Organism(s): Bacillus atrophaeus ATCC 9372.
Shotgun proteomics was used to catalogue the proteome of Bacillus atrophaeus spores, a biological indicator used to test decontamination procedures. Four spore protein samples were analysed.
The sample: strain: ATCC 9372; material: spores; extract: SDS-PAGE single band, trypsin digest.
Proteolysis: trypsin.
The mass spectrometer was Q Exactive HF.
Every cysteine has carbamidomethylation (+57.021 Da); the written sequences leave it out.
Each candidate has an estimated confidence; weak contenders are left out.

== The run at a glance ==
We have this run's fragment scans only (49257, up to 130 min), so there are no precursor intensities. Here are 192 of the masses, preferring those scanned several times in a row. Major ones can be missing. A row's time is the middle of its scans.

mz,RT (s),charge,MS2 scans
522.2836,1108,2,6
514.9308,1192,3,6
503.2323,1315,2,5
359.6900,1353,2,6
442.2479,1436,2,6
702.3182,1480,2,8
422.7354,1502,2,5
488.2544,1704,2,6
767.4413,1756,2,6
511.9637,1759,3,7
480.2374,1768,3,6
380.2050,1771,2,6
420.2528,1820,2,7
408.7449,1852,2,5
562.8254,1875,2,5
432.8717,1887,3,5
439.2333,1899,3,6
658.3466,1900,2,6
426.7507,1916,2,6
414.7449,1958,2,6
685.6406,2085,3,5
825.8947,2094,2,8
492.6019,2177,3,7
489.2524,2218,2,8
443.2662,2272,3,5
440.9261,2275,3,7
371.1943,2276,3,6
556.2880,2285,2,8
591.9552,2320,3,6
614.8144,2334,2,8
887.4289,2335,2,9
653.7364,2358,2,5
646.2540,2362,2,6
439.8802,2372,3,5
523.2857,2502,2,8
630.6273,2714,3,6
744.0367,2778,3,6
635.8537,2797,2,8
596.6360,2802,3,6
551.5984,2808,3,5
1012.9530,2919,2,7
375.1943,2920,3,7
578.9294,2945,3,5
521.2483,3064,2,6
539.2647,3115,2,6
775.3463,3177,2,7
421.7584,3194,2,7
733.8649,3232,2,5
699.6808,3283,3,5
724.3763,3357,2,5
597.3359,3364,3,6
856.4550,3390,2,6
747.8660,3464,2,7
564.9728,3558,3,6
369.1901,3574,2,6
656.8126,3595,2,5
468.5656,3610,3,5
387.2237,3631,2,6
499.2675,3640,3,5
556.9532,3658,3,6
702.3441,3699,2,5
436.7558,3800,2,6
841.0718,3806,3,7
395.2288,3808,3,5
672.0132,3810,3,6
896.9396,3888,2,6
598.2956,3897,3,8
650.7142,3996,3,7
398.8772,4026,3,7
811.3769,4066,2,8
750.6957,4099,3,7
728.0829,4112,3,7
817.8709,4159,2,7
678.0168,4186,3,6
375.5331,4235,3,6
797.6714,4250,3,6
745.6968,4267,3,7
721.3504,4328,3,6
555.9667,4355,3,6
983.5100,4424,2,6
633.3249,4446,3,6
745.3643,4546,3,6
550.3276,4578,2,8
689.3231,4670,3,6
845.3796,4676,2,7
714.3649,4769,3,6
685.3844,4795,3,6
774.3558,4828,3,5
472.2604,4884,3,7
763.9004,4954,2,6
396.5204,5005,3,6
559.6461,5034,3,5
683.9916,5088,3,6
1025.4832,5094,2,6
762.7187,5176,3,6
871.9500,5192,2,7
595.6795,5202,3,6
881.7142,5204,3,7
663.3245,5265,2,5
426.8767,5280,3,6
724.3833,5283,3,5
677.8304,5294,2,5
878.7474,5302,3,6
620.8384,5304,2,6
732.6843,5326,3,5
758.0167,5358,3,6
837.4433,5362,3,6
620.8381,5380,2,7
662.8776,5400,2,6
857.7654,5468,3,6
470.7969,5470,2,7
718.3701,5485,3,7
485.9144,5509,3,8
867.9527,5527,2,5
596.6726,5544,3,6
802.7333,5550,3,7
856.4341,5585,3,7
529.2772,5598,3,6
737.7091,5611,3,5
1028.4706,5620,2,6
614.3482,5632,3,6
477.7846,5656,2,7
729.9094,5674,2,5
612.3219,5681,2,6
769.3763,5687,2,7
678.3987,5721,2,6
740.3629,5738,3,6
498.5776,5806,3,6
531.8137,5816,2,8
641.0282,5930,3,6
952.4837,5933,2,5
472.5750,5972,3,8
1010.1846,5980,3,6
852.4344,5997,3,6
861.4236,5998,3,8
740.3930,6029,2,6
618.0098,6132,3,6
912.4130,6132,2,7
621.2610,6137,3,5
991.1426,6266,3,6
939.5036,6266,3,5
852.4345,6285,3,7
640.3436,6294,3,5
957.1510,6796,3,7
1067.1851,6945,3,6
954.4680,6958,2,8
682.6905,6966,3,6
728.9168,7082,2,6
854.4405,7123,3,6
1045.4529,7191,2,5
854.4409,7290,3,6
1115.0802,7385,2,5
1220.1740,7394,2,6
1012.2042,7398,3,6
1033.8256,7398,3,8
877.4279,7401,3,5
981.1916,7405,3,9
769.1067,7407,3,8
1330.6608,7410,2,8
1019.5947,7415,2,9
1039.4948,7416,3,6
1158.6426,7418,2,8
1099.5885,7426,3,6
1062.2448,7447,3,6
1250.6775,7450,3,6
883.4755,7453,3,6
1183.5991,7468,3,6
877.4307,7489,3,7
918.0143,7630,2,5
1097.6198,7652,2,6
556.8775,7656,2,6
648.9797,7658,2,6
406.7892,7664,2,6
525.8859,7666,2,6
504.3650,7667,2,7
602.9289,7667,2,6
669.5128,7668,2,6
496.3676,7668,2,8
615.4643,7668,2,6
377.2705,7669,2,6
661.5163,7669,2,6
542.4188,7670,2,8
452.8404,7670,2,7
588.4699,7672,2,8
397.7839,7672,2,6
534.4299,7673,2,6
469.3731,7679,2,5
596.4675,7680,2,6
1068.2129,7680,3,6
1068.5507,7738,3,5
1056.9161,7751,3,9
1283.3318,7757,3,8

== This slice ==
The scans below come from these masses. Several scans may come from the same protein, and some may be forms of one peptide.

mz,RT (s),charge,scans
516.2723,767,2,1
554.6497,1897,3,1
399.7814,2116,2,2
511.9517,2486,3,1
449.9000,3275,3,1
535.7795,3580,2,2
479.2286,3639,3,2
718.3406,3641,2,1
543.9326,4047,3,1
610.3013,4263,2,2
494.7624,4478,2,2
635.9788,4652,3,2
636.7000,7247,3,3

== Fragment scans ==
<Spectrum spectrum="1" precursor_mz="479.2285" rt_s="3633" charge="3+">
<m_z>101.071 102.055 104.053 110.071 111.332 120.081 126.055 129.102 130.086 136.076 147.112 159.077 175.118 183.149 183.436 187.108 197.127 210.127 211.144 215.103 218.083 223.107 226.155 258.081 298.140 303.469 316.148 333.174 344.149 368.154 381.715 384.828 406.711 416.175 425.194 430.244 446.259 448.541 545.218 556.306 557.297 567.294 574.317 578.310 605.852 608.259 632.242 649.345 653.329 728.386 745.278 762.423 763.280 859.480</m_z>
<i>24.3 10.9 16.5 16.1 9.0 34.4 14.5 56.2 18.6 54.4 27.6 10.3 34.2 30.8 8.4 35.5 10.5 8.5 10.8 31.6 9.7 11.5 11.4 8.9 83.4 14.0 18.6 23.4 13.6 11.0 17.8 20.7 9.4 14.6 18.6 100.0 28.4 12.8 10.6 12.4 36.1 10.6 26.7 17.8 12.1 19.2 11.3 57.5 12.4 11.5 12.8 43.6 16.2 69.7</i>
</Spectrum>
Matched peaks: 147.112 -> y1 +K, 333.174 -> y3 +GE, 446.259 -> y4 +L, 574.317 -> y5 +Q, 416.175 -> b3 +FMH, 545.218 -> b4 +E, 632.242 -> b5 +S, 763.280 -> b6 +M, 129.102 -> y1-H2O, 130.086 -> y1-NH3, 316.148 -> y3-NH3, 556.306 -> y5-H2O, 557.297 -> y5-NH3, 745.278 -> b6-H2O, 101.071 -> Imm-Q, 102.055 -> Imm-E, 104.053 -> Imm-M, 110.071 -> Imm-H, 120.081 -> Imm-F
Top hit: FMHESMVQLGEK
Probability correct: 0.99
Source protein: Glycine--tRNA ligase beta subunit (glyS, A0ABM5LYU8)

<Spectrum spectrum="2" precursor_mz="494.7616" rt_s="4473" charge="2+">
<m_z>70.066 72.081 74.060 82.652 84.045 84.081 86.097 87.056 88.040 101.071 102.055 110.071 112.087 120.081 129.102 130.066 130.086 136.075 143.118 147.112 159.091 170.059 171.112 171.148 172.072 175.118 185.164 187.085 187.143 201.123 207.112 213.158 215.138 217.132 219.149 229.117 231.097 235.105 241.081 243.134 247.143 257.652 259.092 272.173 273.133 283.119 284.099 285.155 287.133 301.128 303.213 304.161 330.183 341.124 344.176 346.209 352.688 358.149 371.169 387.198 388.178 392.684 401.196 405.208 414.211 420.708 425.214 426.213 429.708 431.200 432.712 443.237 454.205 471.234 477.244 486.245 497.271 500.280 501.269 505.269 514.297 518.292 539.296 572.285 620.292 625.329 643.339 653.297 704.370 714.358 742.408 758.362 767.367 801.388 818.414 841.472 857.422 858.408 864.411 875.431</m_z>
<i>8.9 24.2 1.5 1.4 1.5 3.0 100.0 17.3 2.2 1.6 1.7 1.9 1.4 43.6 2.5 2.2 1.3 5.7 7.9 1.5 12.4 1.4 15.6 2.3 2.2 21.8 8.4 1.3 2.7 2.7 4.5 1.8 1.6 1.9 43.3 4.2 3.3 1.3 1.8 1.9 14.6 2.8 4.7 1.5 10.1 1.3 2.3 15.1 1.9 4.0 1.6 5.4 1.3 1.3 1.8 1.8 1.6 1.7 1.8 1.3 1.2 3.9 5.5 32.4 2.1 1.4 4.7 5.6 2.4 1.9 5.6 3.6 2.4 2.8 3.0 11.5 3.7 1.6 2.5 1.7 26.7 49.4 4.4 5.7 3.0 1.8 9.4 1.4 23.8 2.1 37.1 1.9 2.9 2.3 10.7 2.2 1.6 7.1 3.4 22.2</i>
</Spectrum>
Matched peaks: 175.118 -> y1 +R, 304.161 -> y2 +E, 405.208 -> y3 +T, 518.292 -> y4 +L, 704.370 -> y5 +W, 352.688 -> y5^2, 818.414 -> y6 +N, 875.431 -> y7 +G, 171.112 -> b2 +LG, 285.155 -> b3 +N, 471.234 -> b4 +W, 287.133 -> y2-NH3, 387.198 -> y3-H2O, 388.178 -> y3-NH3, 500.280 -> y4-H2O, 501.269 -> y4-NH3, 344.176 -> y5-NH3^2, 801.388 -> y6-NH3, 401.196 -> y6-NH3^2, 857.422 -> y7-H2O, 858.408 -> y7-NH3, 429.708 -> y7-NH3^2, 454.205 -> b4-NH3, 143.118 -> a2, 443.237 -> a4, 486.245 -> p-NH3^2, 172.072 -> int. GN, 187.143 -> int. LT-CO, 215.138 -> int. LT, 231.097 -> int. TE, 273.133 -> int. NW-CO, 301.128 -> int. NW, 358.149 -> int. GNW, 414.211 -> int. NWL, 74.060 -> Imm-T, 84.045 -> Imm-E-H2O, 86.097 -> Imm-L/I, 87.056 -> Imm-N, 102.055 -> Imm-E, 112.087 -> Imm-R-NH3, 159.091 -> Imm-W
Top hit: LGNWLTER
Probability correct: 0.90
Source protein: Glycine--tRNA ligase beta subunit (glyS, A0ABM5LYU8)
Probably co-isolated: FVVEPLER/2 at m/z 494.78, with 247.143 -> b2, 346.209 -> b3, 514.297 -> y4, 643.339 -> y5, 742.408 -> y6, 841.472 -> y7

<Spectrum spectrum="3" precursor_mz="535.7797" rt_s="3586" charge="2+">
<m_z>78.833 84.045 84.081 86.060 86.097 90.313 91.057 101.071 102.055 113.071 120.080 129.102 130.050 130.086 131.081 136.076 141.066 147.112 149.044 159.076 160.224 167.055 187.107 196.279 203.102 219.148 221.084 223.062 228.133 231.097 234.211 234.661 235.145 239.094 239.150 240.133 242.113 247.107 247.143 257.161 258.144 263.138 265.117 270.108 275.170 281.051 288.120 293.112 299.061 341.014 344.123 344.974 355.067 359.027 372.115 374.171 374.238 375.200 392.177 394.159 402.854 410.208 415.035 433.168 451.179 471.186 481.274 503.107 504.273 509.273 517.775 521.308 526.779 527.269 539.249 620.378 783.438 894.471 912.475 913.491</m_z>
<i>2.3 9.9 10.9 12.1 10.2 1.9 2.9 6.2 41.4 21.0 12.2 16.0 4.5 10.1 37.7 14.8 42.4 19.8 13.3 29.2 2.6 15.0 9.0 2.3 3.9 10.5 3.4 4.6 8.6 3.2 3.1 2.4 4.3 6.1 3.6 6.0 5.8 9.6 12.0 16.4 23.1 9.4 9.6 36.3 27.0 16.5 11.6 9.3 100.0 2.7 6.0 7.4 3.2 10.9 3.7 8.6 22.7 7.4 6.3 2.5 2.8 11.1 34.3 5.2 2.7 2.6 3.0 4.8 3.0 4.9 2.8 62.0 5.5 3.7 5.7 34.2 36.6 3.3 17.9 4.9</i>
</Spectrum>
Matched peaks: 147.112 -> y1 +K, 275.170 -> y2 +Q, 374.238 -> y3 +V, 521.308 -> y4 +F, 620.378 -> y5 +V, 783.438 -> y6 +Y, 912.475 -> y7 +E, 159.076 -> b2 +GT, 288.120 -> b3 +E, 451.179 -> b4 +Y, 129.102 -> y1-H2O, 130.086 -> y1-NH3, 257.161 -> y2-H2O, 258.144 -> y2-NH3, 504.273 -> y4-NH3, 894.471 -> y7-H2O, 141.066 -> b2-H2O, 270.108 -> b3-H2O, 433.168 -> b4-H2O, 131.081 -> a2, 526.779 -> p-H2O^2, 527.269 -> p-NH3^2, 203.102 -> int. TE-CO, 219.148 -> int. VF-CO, 228.133 -> int. VQ, 231.097 -> int. TE, 235.145 -> int. YV-CO, 247.143 -> int. VF, 263.138 -> int. YV, 265.117 -> int. EY-CO, 293.112 -> int. EY, 375.200 -> int. FVQ, 394.159 -> int. TEY, 410.208 -> int. YVF, 509.273 -> int. YVFV, 539.249 -> int. EYVF, 84.045 -> Imm-E-H2O, 84.081 -> Imm-K-NH3, 101.071 -> Imm-Q, 102.055 -> Imm-E, 120.080 -> Imm-F, 136.076 -> Imm-Y
Top hit: GTEYVFVQK
Probability correct: 0.99
Source protein: Glycine--tRNA ligase beta subunit (glyS, A0ABM5LYU8)

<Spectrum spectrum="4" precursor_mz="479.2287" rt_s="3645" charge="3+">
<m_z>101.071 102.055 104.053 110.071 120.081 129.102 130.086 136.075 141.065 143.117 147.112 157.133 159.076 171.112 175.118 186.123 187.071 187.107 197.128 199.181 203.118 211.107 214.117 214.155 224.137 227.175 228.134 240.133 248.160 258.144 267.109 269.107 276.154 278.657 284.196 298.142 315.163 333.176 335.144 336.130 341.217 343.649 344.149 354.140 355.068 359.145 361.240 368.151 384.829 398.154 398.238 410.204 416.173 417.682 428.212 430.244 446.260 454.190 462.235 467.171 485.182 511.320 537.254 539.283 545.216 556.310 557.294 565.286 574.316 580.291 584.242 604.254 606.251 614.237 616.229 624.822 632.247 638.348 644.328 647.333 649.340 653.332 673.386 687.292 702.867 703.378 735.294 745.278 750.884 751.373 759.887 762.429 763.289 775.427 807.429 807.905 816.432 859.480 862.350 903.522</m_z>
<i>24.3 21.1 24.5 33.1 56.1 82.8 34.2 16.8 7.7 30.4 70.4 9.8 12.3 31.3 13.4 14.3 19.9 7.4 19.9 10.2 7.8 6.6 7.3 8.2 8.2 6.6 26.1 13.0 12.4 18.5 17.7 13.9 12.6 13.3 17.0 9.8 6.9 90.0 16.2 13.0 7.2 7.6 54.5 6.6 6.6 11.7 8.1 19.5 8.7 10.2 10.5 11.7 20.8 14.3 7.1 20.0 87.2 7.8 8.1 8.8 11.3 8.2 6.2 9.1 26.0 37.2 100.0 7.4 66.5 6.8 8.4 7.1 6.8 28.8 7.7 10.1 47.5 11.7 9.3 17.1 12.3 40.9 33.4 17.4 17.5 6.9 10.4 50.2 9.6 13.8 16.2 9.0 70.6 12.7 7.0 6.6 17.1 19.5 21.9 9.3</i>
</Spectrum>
Same precursor as scan 1 and at about the same time. The peaks in common include scan 1's b3, b4, b5, b6, y1, y3, y4 and y5.
Matched peaks: 147.112 -> y1 +K, 276.154 -> y2 +E, 333.176 -> y3 +G, 446.260 -> y4 +L, 574.316 -> y5 +Q, 673.386 -> y6 +V, 416.173 -> b3 +FMH, 545.216 -> b4 +E, 632.247 -> b5 +S, 763.289 -> b6 +M, 862.350 -> b7 +V, 129.102 -> y1-H2O, 130.086 -> y1-NH3, 258.144 -> y2-H2O, 315.163 -> y3-H2O, 556.310 -> y5-H2O, 557.294 -> y5-NH3, 278.657 -> y5-H2O^2, 614.237 -> b5-H2O, 745.278 -> b6-H2O, 604.254 -> a5, 735.294 -> a6, 143.117 -> int. LG-CO, 159.076 -> int. GE-CO, 171.112 -> int. LG, 187.071 -> int. GE, 228.134 -> int. VQ, 267.109 -> int. HE, 269.107 -> int. MH, 336.130 -> int. HES-H2O, 341.217 -> int. VQL, 354.140 -> int. HES, 398.238 -> int. VQLG, 428.212 -> int. QLGE, 485.182 -> int. MHES, 101.071 -> Imm-Q, 102.055 -> Imm-E, 104.053 -> Imm-M, 110.071 -> Imm-H, 120.081 -> Imm-F
Top hit: FMHESMVQLGEK
Probability correct: 0.99
Source protein: Glycine--tRNA ligase beta subunit (glyS, A0ABM5LYU8)

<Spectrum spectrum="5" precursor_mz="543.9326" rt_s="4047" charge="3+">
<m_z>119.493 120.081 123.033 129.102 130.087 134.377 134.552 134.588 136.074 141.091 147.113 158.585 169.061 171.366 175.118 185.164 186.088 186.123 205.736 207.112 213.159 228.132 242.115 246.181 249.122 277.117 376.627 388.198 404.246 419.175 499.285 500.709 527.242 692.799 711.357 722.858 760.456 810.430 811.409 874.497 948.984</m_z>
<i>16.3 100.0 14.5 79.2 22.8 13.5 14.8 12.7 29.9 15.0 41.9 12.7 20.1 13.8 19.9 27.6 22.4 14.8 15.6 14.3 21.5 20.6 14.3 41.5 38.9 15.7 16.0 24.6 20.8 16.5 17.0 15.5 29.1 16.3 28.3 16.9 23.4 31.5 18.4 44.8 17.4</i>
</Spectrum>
Matched peaks: 147.113 -> y1 +K, 246.181 -> y2 +V, 527.242 -> y4 +KD[Cation:Ca], 722.858 -> y13^2, 186.088 -> b2 +GQ, 692.799 -> b13^2, 129.102 -> y1-H2O, 130.087 -> y1-NH3, 169.061 -> b2-NH3, 228.132 -> int. AGV, 136.074 -> Imm-Y
Top hit: GQGAGVEDLYIKDVK with a calcium ion in place of two protons (+37.947 Da); the site is not settled
Probability correct: 0.40
Source protein: Glycine--tRNA ligase beta subunit (glyS, A0ABM5LYU8), if the peptide is right

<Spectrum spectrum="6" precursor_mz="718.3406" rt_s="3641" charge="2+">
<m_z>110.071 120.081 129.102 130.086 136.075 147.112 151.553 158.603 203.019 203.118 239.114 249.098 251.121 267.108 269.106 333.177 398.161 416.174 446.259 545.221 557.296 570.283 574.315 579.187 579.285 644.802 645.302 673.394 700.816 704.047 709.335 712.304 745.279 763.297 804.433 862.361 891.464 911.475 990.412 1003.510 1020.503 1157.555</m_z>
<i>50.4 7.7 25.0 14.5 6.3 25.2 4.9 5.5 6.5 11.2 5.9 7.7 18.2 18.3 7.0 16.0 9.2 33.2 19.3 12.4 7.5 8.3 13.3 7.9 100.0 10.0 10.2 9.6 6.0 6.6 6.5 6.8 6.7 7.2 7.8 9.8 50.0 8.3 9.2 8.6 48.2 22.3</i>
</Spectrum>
Same neutral mass as scan 4, at another charge and at about the same time. Recurring here: scan 4's b4, b6, b7, y1, y3, y4, y5 and y6.
Matched peaks: 147.112 -> y1 +K, 333.177 -> y3 +GE, 446.259 -> y4 +L, 574.315 -> y5 +Q, 673.394 -> y6 +V, 804.433 -> y7 +M, 891.464 -> y8 +S, 1020.503 -> y9 +E, 1157.555 -> y10 +H, 579.285 -> y10^2, 644.802 -> y11^2 +M, 416.174 -> b3 +FMH, 545.221 -> b4 +E, 763.297 -> b6 +SM, 862.361 -> b7 +V, 990.412 -> b8 +Q, 129.102 -> y1-H2O, 130.086 -> y1-NH3, 557.296 -> y5-NH3, 570.283 -> y10-H2O^2, 398.161 -> b3-H2O, 745.279 -> b6-H2O, 251.121 -> a2, 709.335 -> p-H2O^2, 239.114 -> int. HE-CO, 249.098 -> int. HE-H2O, 267.108 -> int. HE, 269.106 -> int. MH, 110.071 -> Imm-H, 120.081 -> Imm-F, 645.302 -> y11^2 iso1
Top hit: FMHESMVQLGEK
Probability correct: 0.99
Source protein: Glycine--tRNA ligase beta subunit (glyS, A0ABM5LYU8)

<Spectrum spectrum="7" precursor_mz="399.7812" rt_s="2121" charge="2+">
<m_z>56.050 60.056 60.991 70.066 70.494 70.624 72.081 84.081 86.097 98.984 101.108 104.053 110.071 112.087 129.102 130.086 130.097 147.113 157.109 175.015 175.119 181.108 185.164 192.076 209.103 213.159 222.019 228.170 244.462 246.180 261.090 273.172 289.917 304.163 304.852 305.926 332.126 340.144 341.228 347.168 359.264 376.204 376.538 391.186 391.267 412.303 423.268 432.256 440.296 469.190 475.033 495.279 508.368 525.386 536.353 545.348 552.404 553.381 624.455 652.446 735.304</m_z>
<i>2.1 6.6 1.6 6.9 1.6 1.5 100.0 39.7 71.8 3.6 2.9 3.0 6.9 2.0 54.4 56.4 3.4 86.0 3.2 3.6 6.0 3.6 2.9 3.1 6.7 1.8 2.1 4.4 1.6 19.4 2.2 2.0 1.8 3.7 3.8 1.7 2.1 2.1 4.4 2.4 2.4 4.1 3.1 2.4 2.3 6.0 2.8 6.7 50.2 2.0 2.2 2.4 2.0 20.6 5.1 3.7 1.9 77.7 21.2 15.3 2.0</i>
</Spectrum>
Matched peaks: 147.113 -> y1 +K, 246.180 -> y2 +V, 359.264 -> y3 +L, 341.228 -> b3 +RLA, 440.296 -> b4 +V, 553.381 -> b5 +L, 652.446 -> b6 +V, 129.102 -> y1-H2O, 130.086 -> y1-NH3, 228.170 -> y2-H2O, 423.268 -> b4-NH3, 536.353 -> b5-NH3, 412.303 -> a4, 525.386 -> a5, 624.455 -> a6, 391.267 -> p-NH3^2, 185.164 -> int. VL-CO, 213.159 -> int. VL, 72.081 -> Imm-V, 84.081 -> Imm-K-NH3, 86.097 -> Imm-L/I, 101.108 -> Imm-K, 112.087 -> Imm-R-NH3
Top hit: RLAVLVK
Probability correct: 0.98
Source protein: Glycine--tRNA ligase beta subunit (glyS, A0ABM5LYU8)

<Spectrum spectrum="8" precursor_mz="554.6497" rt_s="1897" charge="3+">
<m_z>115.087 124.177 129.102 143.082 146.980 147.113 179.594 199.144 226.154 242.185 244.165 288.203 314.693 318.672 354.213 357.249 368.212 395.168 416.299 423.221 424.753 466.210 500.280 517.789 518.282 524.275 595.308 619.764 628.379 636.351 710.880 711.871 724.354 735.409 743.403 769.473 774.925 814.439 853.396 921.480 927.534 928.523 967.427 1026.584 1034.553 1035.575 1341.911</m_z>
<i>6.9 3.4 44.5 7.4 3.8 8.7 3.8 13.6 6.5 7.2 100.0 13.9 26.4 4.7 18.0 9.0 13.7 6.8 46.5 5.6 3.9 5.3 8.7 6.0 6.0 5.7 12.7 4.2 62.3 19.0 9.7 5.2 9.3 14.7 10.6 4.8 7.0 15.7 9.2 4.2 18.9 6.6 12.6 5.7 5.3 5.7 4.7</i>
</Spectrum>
Matched peaks: 147.113 -> y1 +K, 416.299 -> y3 +IR, 628.379 -> y5 +PD, 314.693 -> y5^2, 743.403 -> y6 +D, 814.439 -> y7 +A, 927.534 -> y8 +I, 1026.584 -> y9 +V, 710.880 -> y12^2 +EQH, 774.925 -> y13^2 +K, 242.185 -> b2 +LK, 636.351 -> b5 +EQH, 318.672 -> b5^2, 735.409 -> b6 +V, 368.212 -> b6^2, 424.753 -> b7^2 +I, 1034.553 -> b9 +AD, 517.789 -> b9^2, 129.102 -> y1-H2O, 395.168 -> int. EQH
Top hit: LKEQHVIADPDIRK
Probability correct: 0.99
Source protein: Glycine--tRNA ligase beta subunit (glyS, A0ABM5LYU8)

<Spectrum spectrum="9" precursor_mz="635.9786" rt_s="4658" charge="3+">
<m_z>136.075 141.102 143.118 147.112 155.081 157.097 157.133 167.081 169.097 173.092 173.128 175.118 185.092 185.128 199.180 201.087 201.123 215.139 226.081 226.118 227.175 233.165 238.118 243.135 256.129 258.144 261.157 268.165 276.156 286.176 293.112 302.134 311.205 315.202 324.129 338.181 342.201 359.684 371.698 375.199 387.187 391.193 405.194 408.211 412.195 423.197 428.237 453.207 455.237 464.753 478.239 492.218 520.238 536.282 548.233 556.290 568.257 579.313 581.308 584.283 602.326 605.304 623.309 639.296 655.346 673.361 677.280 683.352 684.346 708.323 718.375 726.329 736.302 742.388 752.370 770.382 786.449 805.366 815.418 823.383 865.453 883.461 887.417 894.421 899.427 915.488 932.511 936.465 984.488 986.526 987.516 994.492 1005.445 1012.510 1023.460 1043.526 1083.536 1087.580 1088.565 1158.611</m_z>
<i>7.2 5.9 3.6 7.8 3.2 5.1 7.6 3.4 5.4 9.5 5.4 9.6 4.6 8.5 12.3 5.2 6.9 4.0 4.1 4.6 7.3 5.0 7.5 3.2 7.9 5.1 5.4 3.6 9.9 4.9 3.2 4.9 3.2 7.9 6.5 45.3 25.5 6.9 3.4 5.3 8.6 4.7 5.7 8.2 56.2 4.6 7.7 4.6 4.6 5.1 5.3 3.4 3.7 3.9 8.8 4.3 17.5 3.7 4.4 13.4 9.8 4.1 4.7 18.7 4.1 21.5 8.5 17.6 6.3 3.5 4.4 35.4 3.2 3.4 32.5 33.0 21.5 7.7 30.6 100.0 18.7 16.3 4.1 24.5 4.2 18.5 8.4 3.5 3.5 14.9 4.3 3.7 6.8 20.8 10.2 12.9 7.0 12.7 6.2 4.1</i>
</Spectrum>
Matched peaks: 147.112 -> y1 +K, 276.156 -> y2 +E, 405.194 -> y3 +E, 568.257 -> y4 +Y, 639.296 -> y5 +A, 726.329 -> y6 +S, 823.383 -> y7 +P, 412.195 -> y7^2, 894.421 -> y8 +A, 1023.460 -> y9 +E, 261.157 -> b2 +FL, 455.237 -> b4 +GH, 584.283 -> b5 +E, 683.352 -> b6 +V, 770.382 -> b7 +S, 883.461 -> b8 +I, 1012.510 -> b9 +E, 1083.536 -> b10 +A, 258.144 -> y2-H2O, 387.187 -> y3-H2O, 708.323 -> y6-H2O, 805.366 -> y7-H2O, 1005.445 -> y9-H2O, 752.370 -> b7-H2O, 865.453 -> b8-H2O, 994.492 -> b9-H2O, 233.165 -> a2, 556.290 -> a5, 742.388 -> a7, 141.102 -> int. AP-CO, 157.097 -> int. PS-CO, 167.081 -> int. PS-H2O, 169.097 -> int. AP, 173.092 -> int. EA-CO, 173.128 -> int. SI-CO, 185.092 -> int. PS, 201.087 -> int. EA, 201.123 -> int. SI, 215.139 -> int. IE-CO, 238.118 -> int. APS-H2O, 243.135 -> int. IE, 256.129 -> int. APS, 293.112 -> int. YE, 324.129 -> int. GHE, 423.197 -> int. GHEV, 453.207 -> int. HEVS, 548.233 -> int. PSAYE, 677.280 -> int. PSAYEE, 136.075 -> Imm-Y
Top hit: FLGHEVSIEAPSAYEEK
Probability correct: 0.99
Source protein: Glycine--tRNA ligase beta subunit (glyS, A0ABM5LYU8)
Probably co-isolated: IATAELANIAER/2 at m/z 636.35, with 175.118 -> y1, 185.128 -> b2, 286.176 -> b3, 375.199 -> y3, 602.326 -> y5, 673.361 -> y6, 786.449 -> y7, 915.488 -> y8, 986.526 -> y9, 1158.611 -> y11

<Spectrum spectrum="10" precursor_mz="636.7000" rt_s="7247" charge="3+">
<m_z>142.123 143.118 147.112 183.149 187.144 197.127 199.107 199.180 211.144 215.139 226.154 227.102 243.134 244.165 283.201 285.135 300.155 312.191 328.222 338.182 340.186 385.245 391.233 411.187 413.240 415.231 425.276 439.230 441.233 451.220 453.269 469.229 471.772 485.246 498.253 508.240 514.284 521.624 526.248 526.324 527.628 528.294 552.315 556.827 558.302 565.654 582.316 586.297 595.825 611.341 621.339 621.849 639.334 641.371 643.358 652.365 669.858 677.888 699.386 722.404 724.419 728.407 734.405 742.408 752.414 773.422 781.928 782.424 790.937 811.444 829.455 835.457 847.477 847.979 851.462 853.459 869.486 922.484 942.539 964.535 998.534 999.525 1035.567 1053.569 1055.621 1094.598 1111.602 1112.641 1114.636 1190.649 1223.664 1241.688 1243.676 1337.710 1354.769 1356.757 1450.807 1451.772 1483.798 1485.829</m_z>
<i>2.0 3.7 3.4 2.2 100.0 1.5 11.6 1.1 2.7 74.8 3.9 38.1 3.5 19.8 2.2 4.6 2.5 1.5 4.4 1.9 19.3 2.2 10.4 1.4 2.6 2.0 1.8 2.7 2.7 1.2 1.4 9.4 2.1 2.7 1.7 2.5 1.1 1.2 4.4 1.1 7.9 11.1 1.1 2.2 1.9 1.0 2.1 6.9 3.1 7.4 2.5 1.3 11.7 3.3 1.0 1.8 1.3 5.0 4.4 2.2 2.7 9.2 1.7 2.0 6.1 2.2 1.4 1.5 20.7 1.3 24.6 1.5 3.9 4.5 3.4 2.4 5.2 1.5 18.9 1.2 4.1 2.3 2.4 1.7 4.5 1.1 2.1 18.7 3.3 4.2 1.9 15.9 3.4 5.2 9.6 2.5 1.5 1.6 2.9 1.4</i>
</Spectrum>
Matched peaks: 147.112 -> y1 +K, 244.165 -> y2 +P, 391.233 -> y3 +F, 528.294 -> y4 +H, 641.371 -> y5 +L, 728.407 -> y6 +S, 829.455 -> y7 +T, 415.231 -> y7^2, 942.539 -> y8 +I, 471.772 -> y8^2, 1055.621 -> y9 +L, 1112.641 -> y10 +G, 556.827 -> y10^2, 1241.688 -> y11 +E, 1354.769 -> y12 +I, 677.888 -> y12^2, 742.408 -> y13^2 +E, 790.937 -> y14^2 +P, 527.628 -> y14^3, 847.477 -> y15^2 +L, 215.139 -> b2 +TL, 328.222 -> b3 +L, 425.276 -> b4 +P, 853.459 -> b8, 226.154 -> y2-H2O, 811.444 -> y7-H2O, 781.928 -> y14-H2O^2, 782.424 -> y14-NH3^2, 197.127 -> b2-H2O, 835.457 -> b8-H2O, 187.144 -> a2, 183.149 -> int. LP-CO, 199.107 -> int. PE-CO, 211.144 -> int. LP, 227.102 -> int. PE, 243.134 -> int. EI, 285.135 -> int. HF, 300.155 -> int. IEG, 338.182 -> int. SLH, 340.186 -> int. LPE, 385.245 -> int. GLIT, 413.240 -> int. IEGL, 439.230 -> int. TSLH, 453.269 -> int. LLPE, 469.229 -> int. PEIE, 485.246 -> int. SLHF, 526.248 -> int. PEIEG, 639.334 -> int. PEIEGL, 847.979 -> y15^2 iso1
Top hit: TLLPEIEGLITSLHFPK
Probability correct: 0.99
Source protein: Glycine--tRNA ligase beta subunit (glyS, A0ABM5LYU8)

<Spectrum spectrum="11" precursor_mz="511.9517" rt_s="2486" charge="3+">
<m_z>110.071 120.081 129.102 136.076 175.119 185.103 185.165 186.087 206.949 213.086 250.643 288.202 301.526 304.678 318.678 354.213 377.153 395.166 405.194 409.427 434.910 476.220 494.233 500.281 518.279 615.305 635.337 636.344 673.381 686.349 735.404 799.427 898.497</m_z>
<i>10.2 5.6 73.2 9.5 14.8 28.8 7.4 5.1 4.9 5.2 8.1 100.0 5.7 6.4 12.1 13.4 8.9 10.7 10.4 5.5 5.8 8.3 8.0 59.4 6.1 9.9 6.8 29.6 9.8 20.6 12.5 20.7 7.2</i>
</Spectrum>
Relative to scan 8, the neutral mass is about 128.09 Da lighter. The peaks in common include scan 8's b5, b5^2 and b6. Moved by the same mass, divided by the ion's charge: scan 8's y3 to 288.202 (y2 here), y5 to 500.281 (y4 here), y5^2 to 250.643 (y4^2 here), y6 to 615.305 (y5 here), y7 to 686.349 (y6 here).
Matched peaks: 175.119 -> y1 +R, 288.202 -> y2 +I, 500.281 -> y4 +PD, 250.643 -> y4^2, 615.305 -> y5 +D, 686.349 -> y6 +A, 799.427 -> y7 +I, 898.497 -> y8 +V, 518.279 -> y9^2 +H, 636.344 -> b5, 318.678 -> b5^2, 735.404 -> b6 +V, 213.086 -> int. DP, 377.153 -> int. EQH-H2O, 395.166 -> int. EQH, 494.233 -> int. EQHV, 110.071 -> Imm-H
Top hit: LKEQHVIADPDIR
Probability correct: 0.99
Source protein: Glycine--tRNA ligase beta subunit (glyS, A0ABM5LYU8)

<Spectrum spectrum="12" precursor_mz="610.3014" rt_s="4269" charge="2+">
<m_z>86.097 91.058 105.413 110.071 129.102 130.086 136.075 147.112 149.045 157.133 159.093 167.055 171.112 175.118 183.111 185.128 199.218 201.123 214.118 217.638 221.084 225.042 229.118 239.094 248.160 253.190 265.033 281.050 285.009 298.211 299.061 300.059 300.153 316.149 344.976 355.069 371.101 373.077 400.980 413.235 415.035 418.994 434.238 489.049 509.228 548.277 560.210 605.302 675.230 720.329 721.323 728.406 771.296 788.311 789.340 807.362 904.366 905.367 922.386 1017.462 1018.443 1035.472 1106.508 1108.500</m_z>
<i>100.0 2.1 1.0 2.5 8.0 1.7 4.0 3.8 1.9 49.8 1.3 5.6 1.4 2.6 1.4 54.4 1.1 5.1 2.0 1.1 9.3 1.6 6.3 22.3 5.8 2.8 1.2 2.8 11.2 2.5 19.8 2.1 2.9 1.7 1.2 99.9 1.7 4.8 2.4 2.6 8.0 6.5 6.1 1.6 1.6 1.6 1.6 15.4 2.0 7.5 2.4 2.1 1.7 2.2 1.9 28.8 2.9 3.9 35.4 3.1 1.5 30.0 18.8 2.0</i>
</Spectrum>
Matched peaks: 147.112 -> y1 +K, 248.160 -> y2 +T, 434.238 -> y3 +W, 548.277 -> y4 +N, 605.302 -> y5 +G, 720.329 -> y6 +D, 807.362 -> y7 +S, 922.386 -> y8 +D, 1035.472 -> y9 +L, 1106.508 -> y10 +A, 185.128 -> b2 +IA, 298.211 -> b3 +L, 413.235 -> b4 +D, 129.102 -> y1-H2O, 130.086 -> y1-NH3, 905.367 -> y8-NH3, 1017.462 -> y9-H2O, 1018.443 -> y9-NH3, 509.228 -> y9-H2O^2, 157.133 -> a2, 201.123 -> int. LD-CO, 229.118 -> int. LD, 300.153 -> int. ALD, 316.149 -> int. LDS, 86.097 -> Imm-L/I, 159.093 -> Imm-W
Top hit: IALDSDGNWTK
Probability correct: 0.99
Source protein: Glycine--tRNA ligase beta subunit (glyS, A0ABM5LYU8)

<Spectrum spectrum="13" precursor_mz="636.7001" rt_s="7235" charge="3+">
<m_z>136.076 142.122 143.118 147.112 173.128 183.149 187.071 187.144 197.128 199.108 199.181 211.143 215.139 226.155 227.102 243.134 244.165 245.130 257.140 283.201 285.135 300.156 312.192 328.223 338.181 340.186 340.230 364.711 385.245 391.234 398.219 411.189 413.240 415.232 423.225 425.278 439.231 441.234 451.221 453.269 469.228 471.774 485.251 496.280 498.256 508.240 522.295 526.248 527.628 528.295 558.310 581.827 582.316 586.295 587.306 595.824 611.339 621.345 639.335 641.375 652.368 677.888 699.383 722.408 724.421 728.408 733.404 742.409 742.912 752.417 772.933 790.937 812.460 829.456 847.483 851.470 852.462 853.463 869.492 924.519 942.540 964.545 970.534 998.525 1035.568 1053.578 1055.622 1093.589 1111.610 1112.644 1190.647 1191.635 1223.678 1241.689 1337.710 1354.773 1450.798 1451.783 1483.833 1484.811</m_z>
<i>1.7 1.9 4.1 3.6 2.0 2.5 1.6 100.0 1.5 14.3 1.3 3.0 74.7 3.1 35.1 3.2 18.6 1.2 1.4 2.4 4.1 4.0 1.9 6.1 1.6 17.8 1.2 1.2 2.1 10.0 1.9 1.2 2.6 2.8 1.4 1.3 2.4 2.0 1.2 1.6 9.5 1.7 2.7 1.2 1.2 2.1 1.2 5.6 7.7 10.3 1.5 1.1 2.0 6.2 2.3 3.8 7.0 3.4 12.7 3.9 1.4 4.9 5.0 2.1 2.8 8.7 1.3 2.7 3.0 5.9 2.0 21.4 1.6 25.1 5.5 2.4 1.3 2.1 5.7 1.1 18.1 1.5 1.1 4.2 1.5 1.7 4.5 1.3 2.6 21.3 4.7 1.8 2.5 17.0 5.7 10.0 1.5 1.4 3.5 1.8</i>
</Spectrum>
The same precursor as scan 10 and at about the same time. The peaks in common include that scan's y10, y11, y12, y12^2, y13^2, y14^2, y14^3 and y15^2.
Matched peaks: 147.112 -> y1 +K, 244.165 -> y2 +P, 391.234 -> y3 +F, 528.295 -> y4 +H, 641.375 -> y5 +L, 728.408 -> y6 +S, 364.711 -> y6^2, 829.456 -> y7 +T, 415.232 -> y7^2, 942.540 -> y8 +I, 471.774 -> y8^2, 1055.622 -> y9 +L, 1112.644 -> y10 +G, 1241.689 -> y11 +E, 621.345 -> y11^2, 1354.773 -> y12 +I, 677.888 -> y12^2, 742.409 -> y13^2 +E, 790.937 -> y14^2 +P, 527.628 -> y14^3, 847.483 -> y15^2 +L, 215.139 -> b2 +TL, 328.223 -> b3 +L, 425.278 -> b4 +P, 853.463 -> b8, 226.155 -> y2-H2O, 924.519 -> y8-H2O, 1223.678 -> y11-H2O, 733.404 -> y13-H2O^2, 197.128 -> b2-H2O, 187.144 -> a2, 183.149 -> int. LP-CO, 187.071 -> int. EG, 199.108 -> int. PE-CO, 211.143 -> int. LP, 227.102 -> int. PE, 243.134 -> int. EI, 245.130 -> int. FP, 257.140 -> int. HF-CO, 285.135 -> int. HF, 300.156 -> int. IEG, 338.181 -> int. SLH, 340.186 -> int. LPE, 385.245 -> int. GLIT, 398.219 -> int. LHF, 413.240 -> int. IEGL, 439.231 -> int. TSLH, 453.269 -> int. LLPE, 469.228 -> int. PEIE, 485.251 -> int. SLHF, 526.248 -> int. PEIEG, 639.335 -> int. PEIEGL, 742.912 -> y13^2 iso1
Top hit: TLLPEIEGLITSLHFPK
Probability correct: 0.99
Source protein: Glycine--tRNA ligase beta subunit (glyS, A0ABM5LYU8)

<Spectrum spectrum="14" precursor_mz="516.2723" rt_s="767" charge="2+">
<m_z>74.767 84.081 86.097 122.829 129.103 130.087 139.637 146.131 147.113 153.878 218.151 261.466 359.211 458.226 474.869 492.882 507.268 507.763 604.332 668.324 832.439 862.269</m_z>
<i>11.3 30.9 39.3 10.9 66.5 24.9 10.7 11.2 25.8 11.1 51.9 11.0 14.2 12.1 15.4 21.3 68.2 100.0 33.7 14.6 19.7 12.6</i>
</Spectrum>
Matched peaks: 147.113 -> y1 +K, 218.151 -> y2 +A, 604.332 -> y5 +KEE, 359.211 -> y6^2 +I, 832.439 -> y7 +D, 129.103 -> y1-H2O, 130.087 -> y1-NH3, 458.226 -> y4-H2O, 668.324 -> b6-NH3, 507.268 -> p-H2O^2, 507.763 -> p-NH3^2, 84.081 -> Imm-K-NH3, 86.097 -> Imm-L/I
Top hit: QADIKEEAK
Probability correct: 0.95
Source protein: Glycine--tRNA ligase beta subunit (glyS, A0ABM5LYU8)

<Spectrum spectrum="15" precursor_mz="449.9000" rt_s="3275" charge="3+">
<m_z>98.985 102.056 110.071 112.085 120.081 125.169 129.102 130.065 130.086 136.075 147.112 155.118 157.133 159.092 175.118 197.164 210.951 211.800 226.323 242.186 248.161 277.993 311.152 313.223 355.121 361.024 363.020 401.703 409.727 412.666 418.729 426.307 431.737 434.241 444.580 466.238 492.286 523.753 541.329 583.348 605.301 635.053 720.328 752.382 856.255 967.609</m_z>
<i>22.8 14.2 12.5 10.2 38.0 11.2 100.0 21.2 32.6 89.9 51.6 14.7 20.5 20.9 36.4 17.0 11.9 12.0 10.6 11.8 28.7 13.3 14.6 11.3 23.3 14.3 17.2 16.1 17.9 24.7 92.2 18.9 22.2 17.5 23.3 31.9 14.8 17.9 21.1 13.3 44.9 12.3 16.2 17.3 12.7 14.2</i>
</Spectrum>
Compared with scan 12, the neutral mass is about 128.09 Da heavier. Shared peaks include that scan's y1, y2, y3, y5 and y6. Shifted by that mass: scan 12's b2 to 313.223 (b3 here), b3 to 426.307 (b4 here), b4 to 541.329 (b5 here).
Matched peaks: 147.112 -> y1 +K, 248.161 -> y2 +T, 434.241 -> y3 +W, 605.301 -> y5 +GN, 720.328 -> y6 +D, 242.186 -> b2 +KI, 313.223 -> b3 +A, 426.307 -> b4 +L, 541.329 -> b5 +D, 129.102 -> y1-H2O, 130.086 -> y1-NH3, 159.092 -> Imm-W
Top hit: KIALDSDGNWTK
Probability correct: 0.99
Source protein: Glycine--tRNA ligase beta subunit (glyS, A0ABM5LYU8)

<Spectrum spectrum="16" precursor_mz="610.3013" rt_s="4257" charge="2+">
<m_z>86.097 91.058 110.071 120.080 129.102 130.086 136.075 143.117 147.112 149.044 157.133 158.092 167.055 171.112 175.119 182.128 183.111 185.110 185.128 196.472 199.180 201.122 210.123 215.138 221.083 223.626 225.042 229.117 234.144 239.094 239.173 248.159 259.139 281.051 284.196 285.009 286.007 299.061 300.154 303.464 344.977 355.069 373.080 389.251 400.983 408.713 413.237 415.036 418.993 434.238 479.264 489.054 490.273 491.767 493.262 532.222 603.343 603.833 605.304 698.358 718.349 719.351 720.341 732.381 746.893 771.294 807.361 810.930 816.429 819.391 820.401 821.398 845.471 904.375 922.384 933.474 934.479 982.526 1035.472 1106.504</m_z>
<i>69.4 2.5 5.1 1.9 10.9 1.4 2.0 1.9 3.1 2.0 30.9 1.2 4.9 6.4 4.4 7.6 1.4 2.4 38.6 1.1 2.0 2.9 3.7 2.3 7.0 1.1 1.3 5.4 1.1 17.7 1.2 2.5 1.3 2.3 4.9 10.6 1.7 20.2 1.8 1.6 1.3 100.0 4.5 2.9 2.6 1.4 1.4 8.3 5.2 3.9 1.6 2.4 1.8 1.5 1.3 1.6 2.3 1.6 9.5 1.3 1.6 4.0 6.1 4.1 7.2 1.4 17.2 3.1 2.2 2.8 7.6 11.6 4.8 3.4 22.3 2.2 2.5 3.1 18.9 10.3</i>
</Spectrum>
Same precursor as scan 12 and at about the same time. Recurring here: scan 12's y1, y2, y3, y5, y7, y8, y9 and y10.
Matched peaks: 147.112 -> y1 +K, 248.159 -> y2 +T, 434.238 -> y3 +W, 605.304 -> y5 +GN, 807.361 -> y7 +SD, 922.384 -> y8 +D, 1035.472 -> y9 +L, 1106.504 -> y10 +A, 185.128 -> b2 +IA, 413.237 -> b4 +LD, 129.102 -> y1-H2O, 130.086 -> y1-NH3, 904.375 -> y8-H2O, 157.133 -> a2, 201.122 -> int. LD-CO, 229.117 -> int. LD, 300.154 -> int. ALD, 86.097 -> Imm-L/I
Top hit: IALDSDGNWTK
Probability correct: 0.99
Source protein: Glycine--tRNA ligase beta subunit (glyS, A0ABM5LYU8)

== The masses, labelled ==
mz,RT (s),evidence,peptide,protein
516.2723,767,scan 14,QADIKEEAK,glyS
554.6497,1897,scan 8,LKEQHVIADPDIRK,glyS
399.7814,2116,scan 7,RLAVLVK,glyS
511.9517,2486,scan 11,LKEQHVIADPDIR,glyS
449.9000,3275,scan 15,KIALDSDGNWTK,glyS
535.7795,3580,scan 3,GTEYVFVQK,glyS
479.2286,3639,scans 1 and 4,FMHESMVQLGEK,glyS
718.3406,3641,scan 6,FMHESMVQLGEK,glyS
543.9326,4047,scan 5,GQGAGVEDLYIKDVK + a calcium ion in place of two protons (+37.947 Da) (site open) (only a guess),"glyS, if the peptide is right"
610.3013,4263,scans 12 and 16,IALDSDGNWTK,glyS
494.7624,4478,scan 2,LGNWLTER,glyS
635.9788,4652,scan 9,FLGHEVSIEAPSAYEEK,glyS
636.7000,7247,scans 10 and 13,TLLPEIEGLITSLHFPK,glyS

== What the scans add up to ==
- Scans 1, 2, 3, 4, 6, 7, 8, 9, 10, 11, 12, 13, 14, 15 and 16: 11 peptides of Glycine--tRNA ligase beta subunit (glyS, A0ABM5LYU8). These scans cover residues 19-38, 53-59, 65-73, 78-89, 112-120, 129-145 and 190-220 of its 679 residues. Scan 5 may belong here too.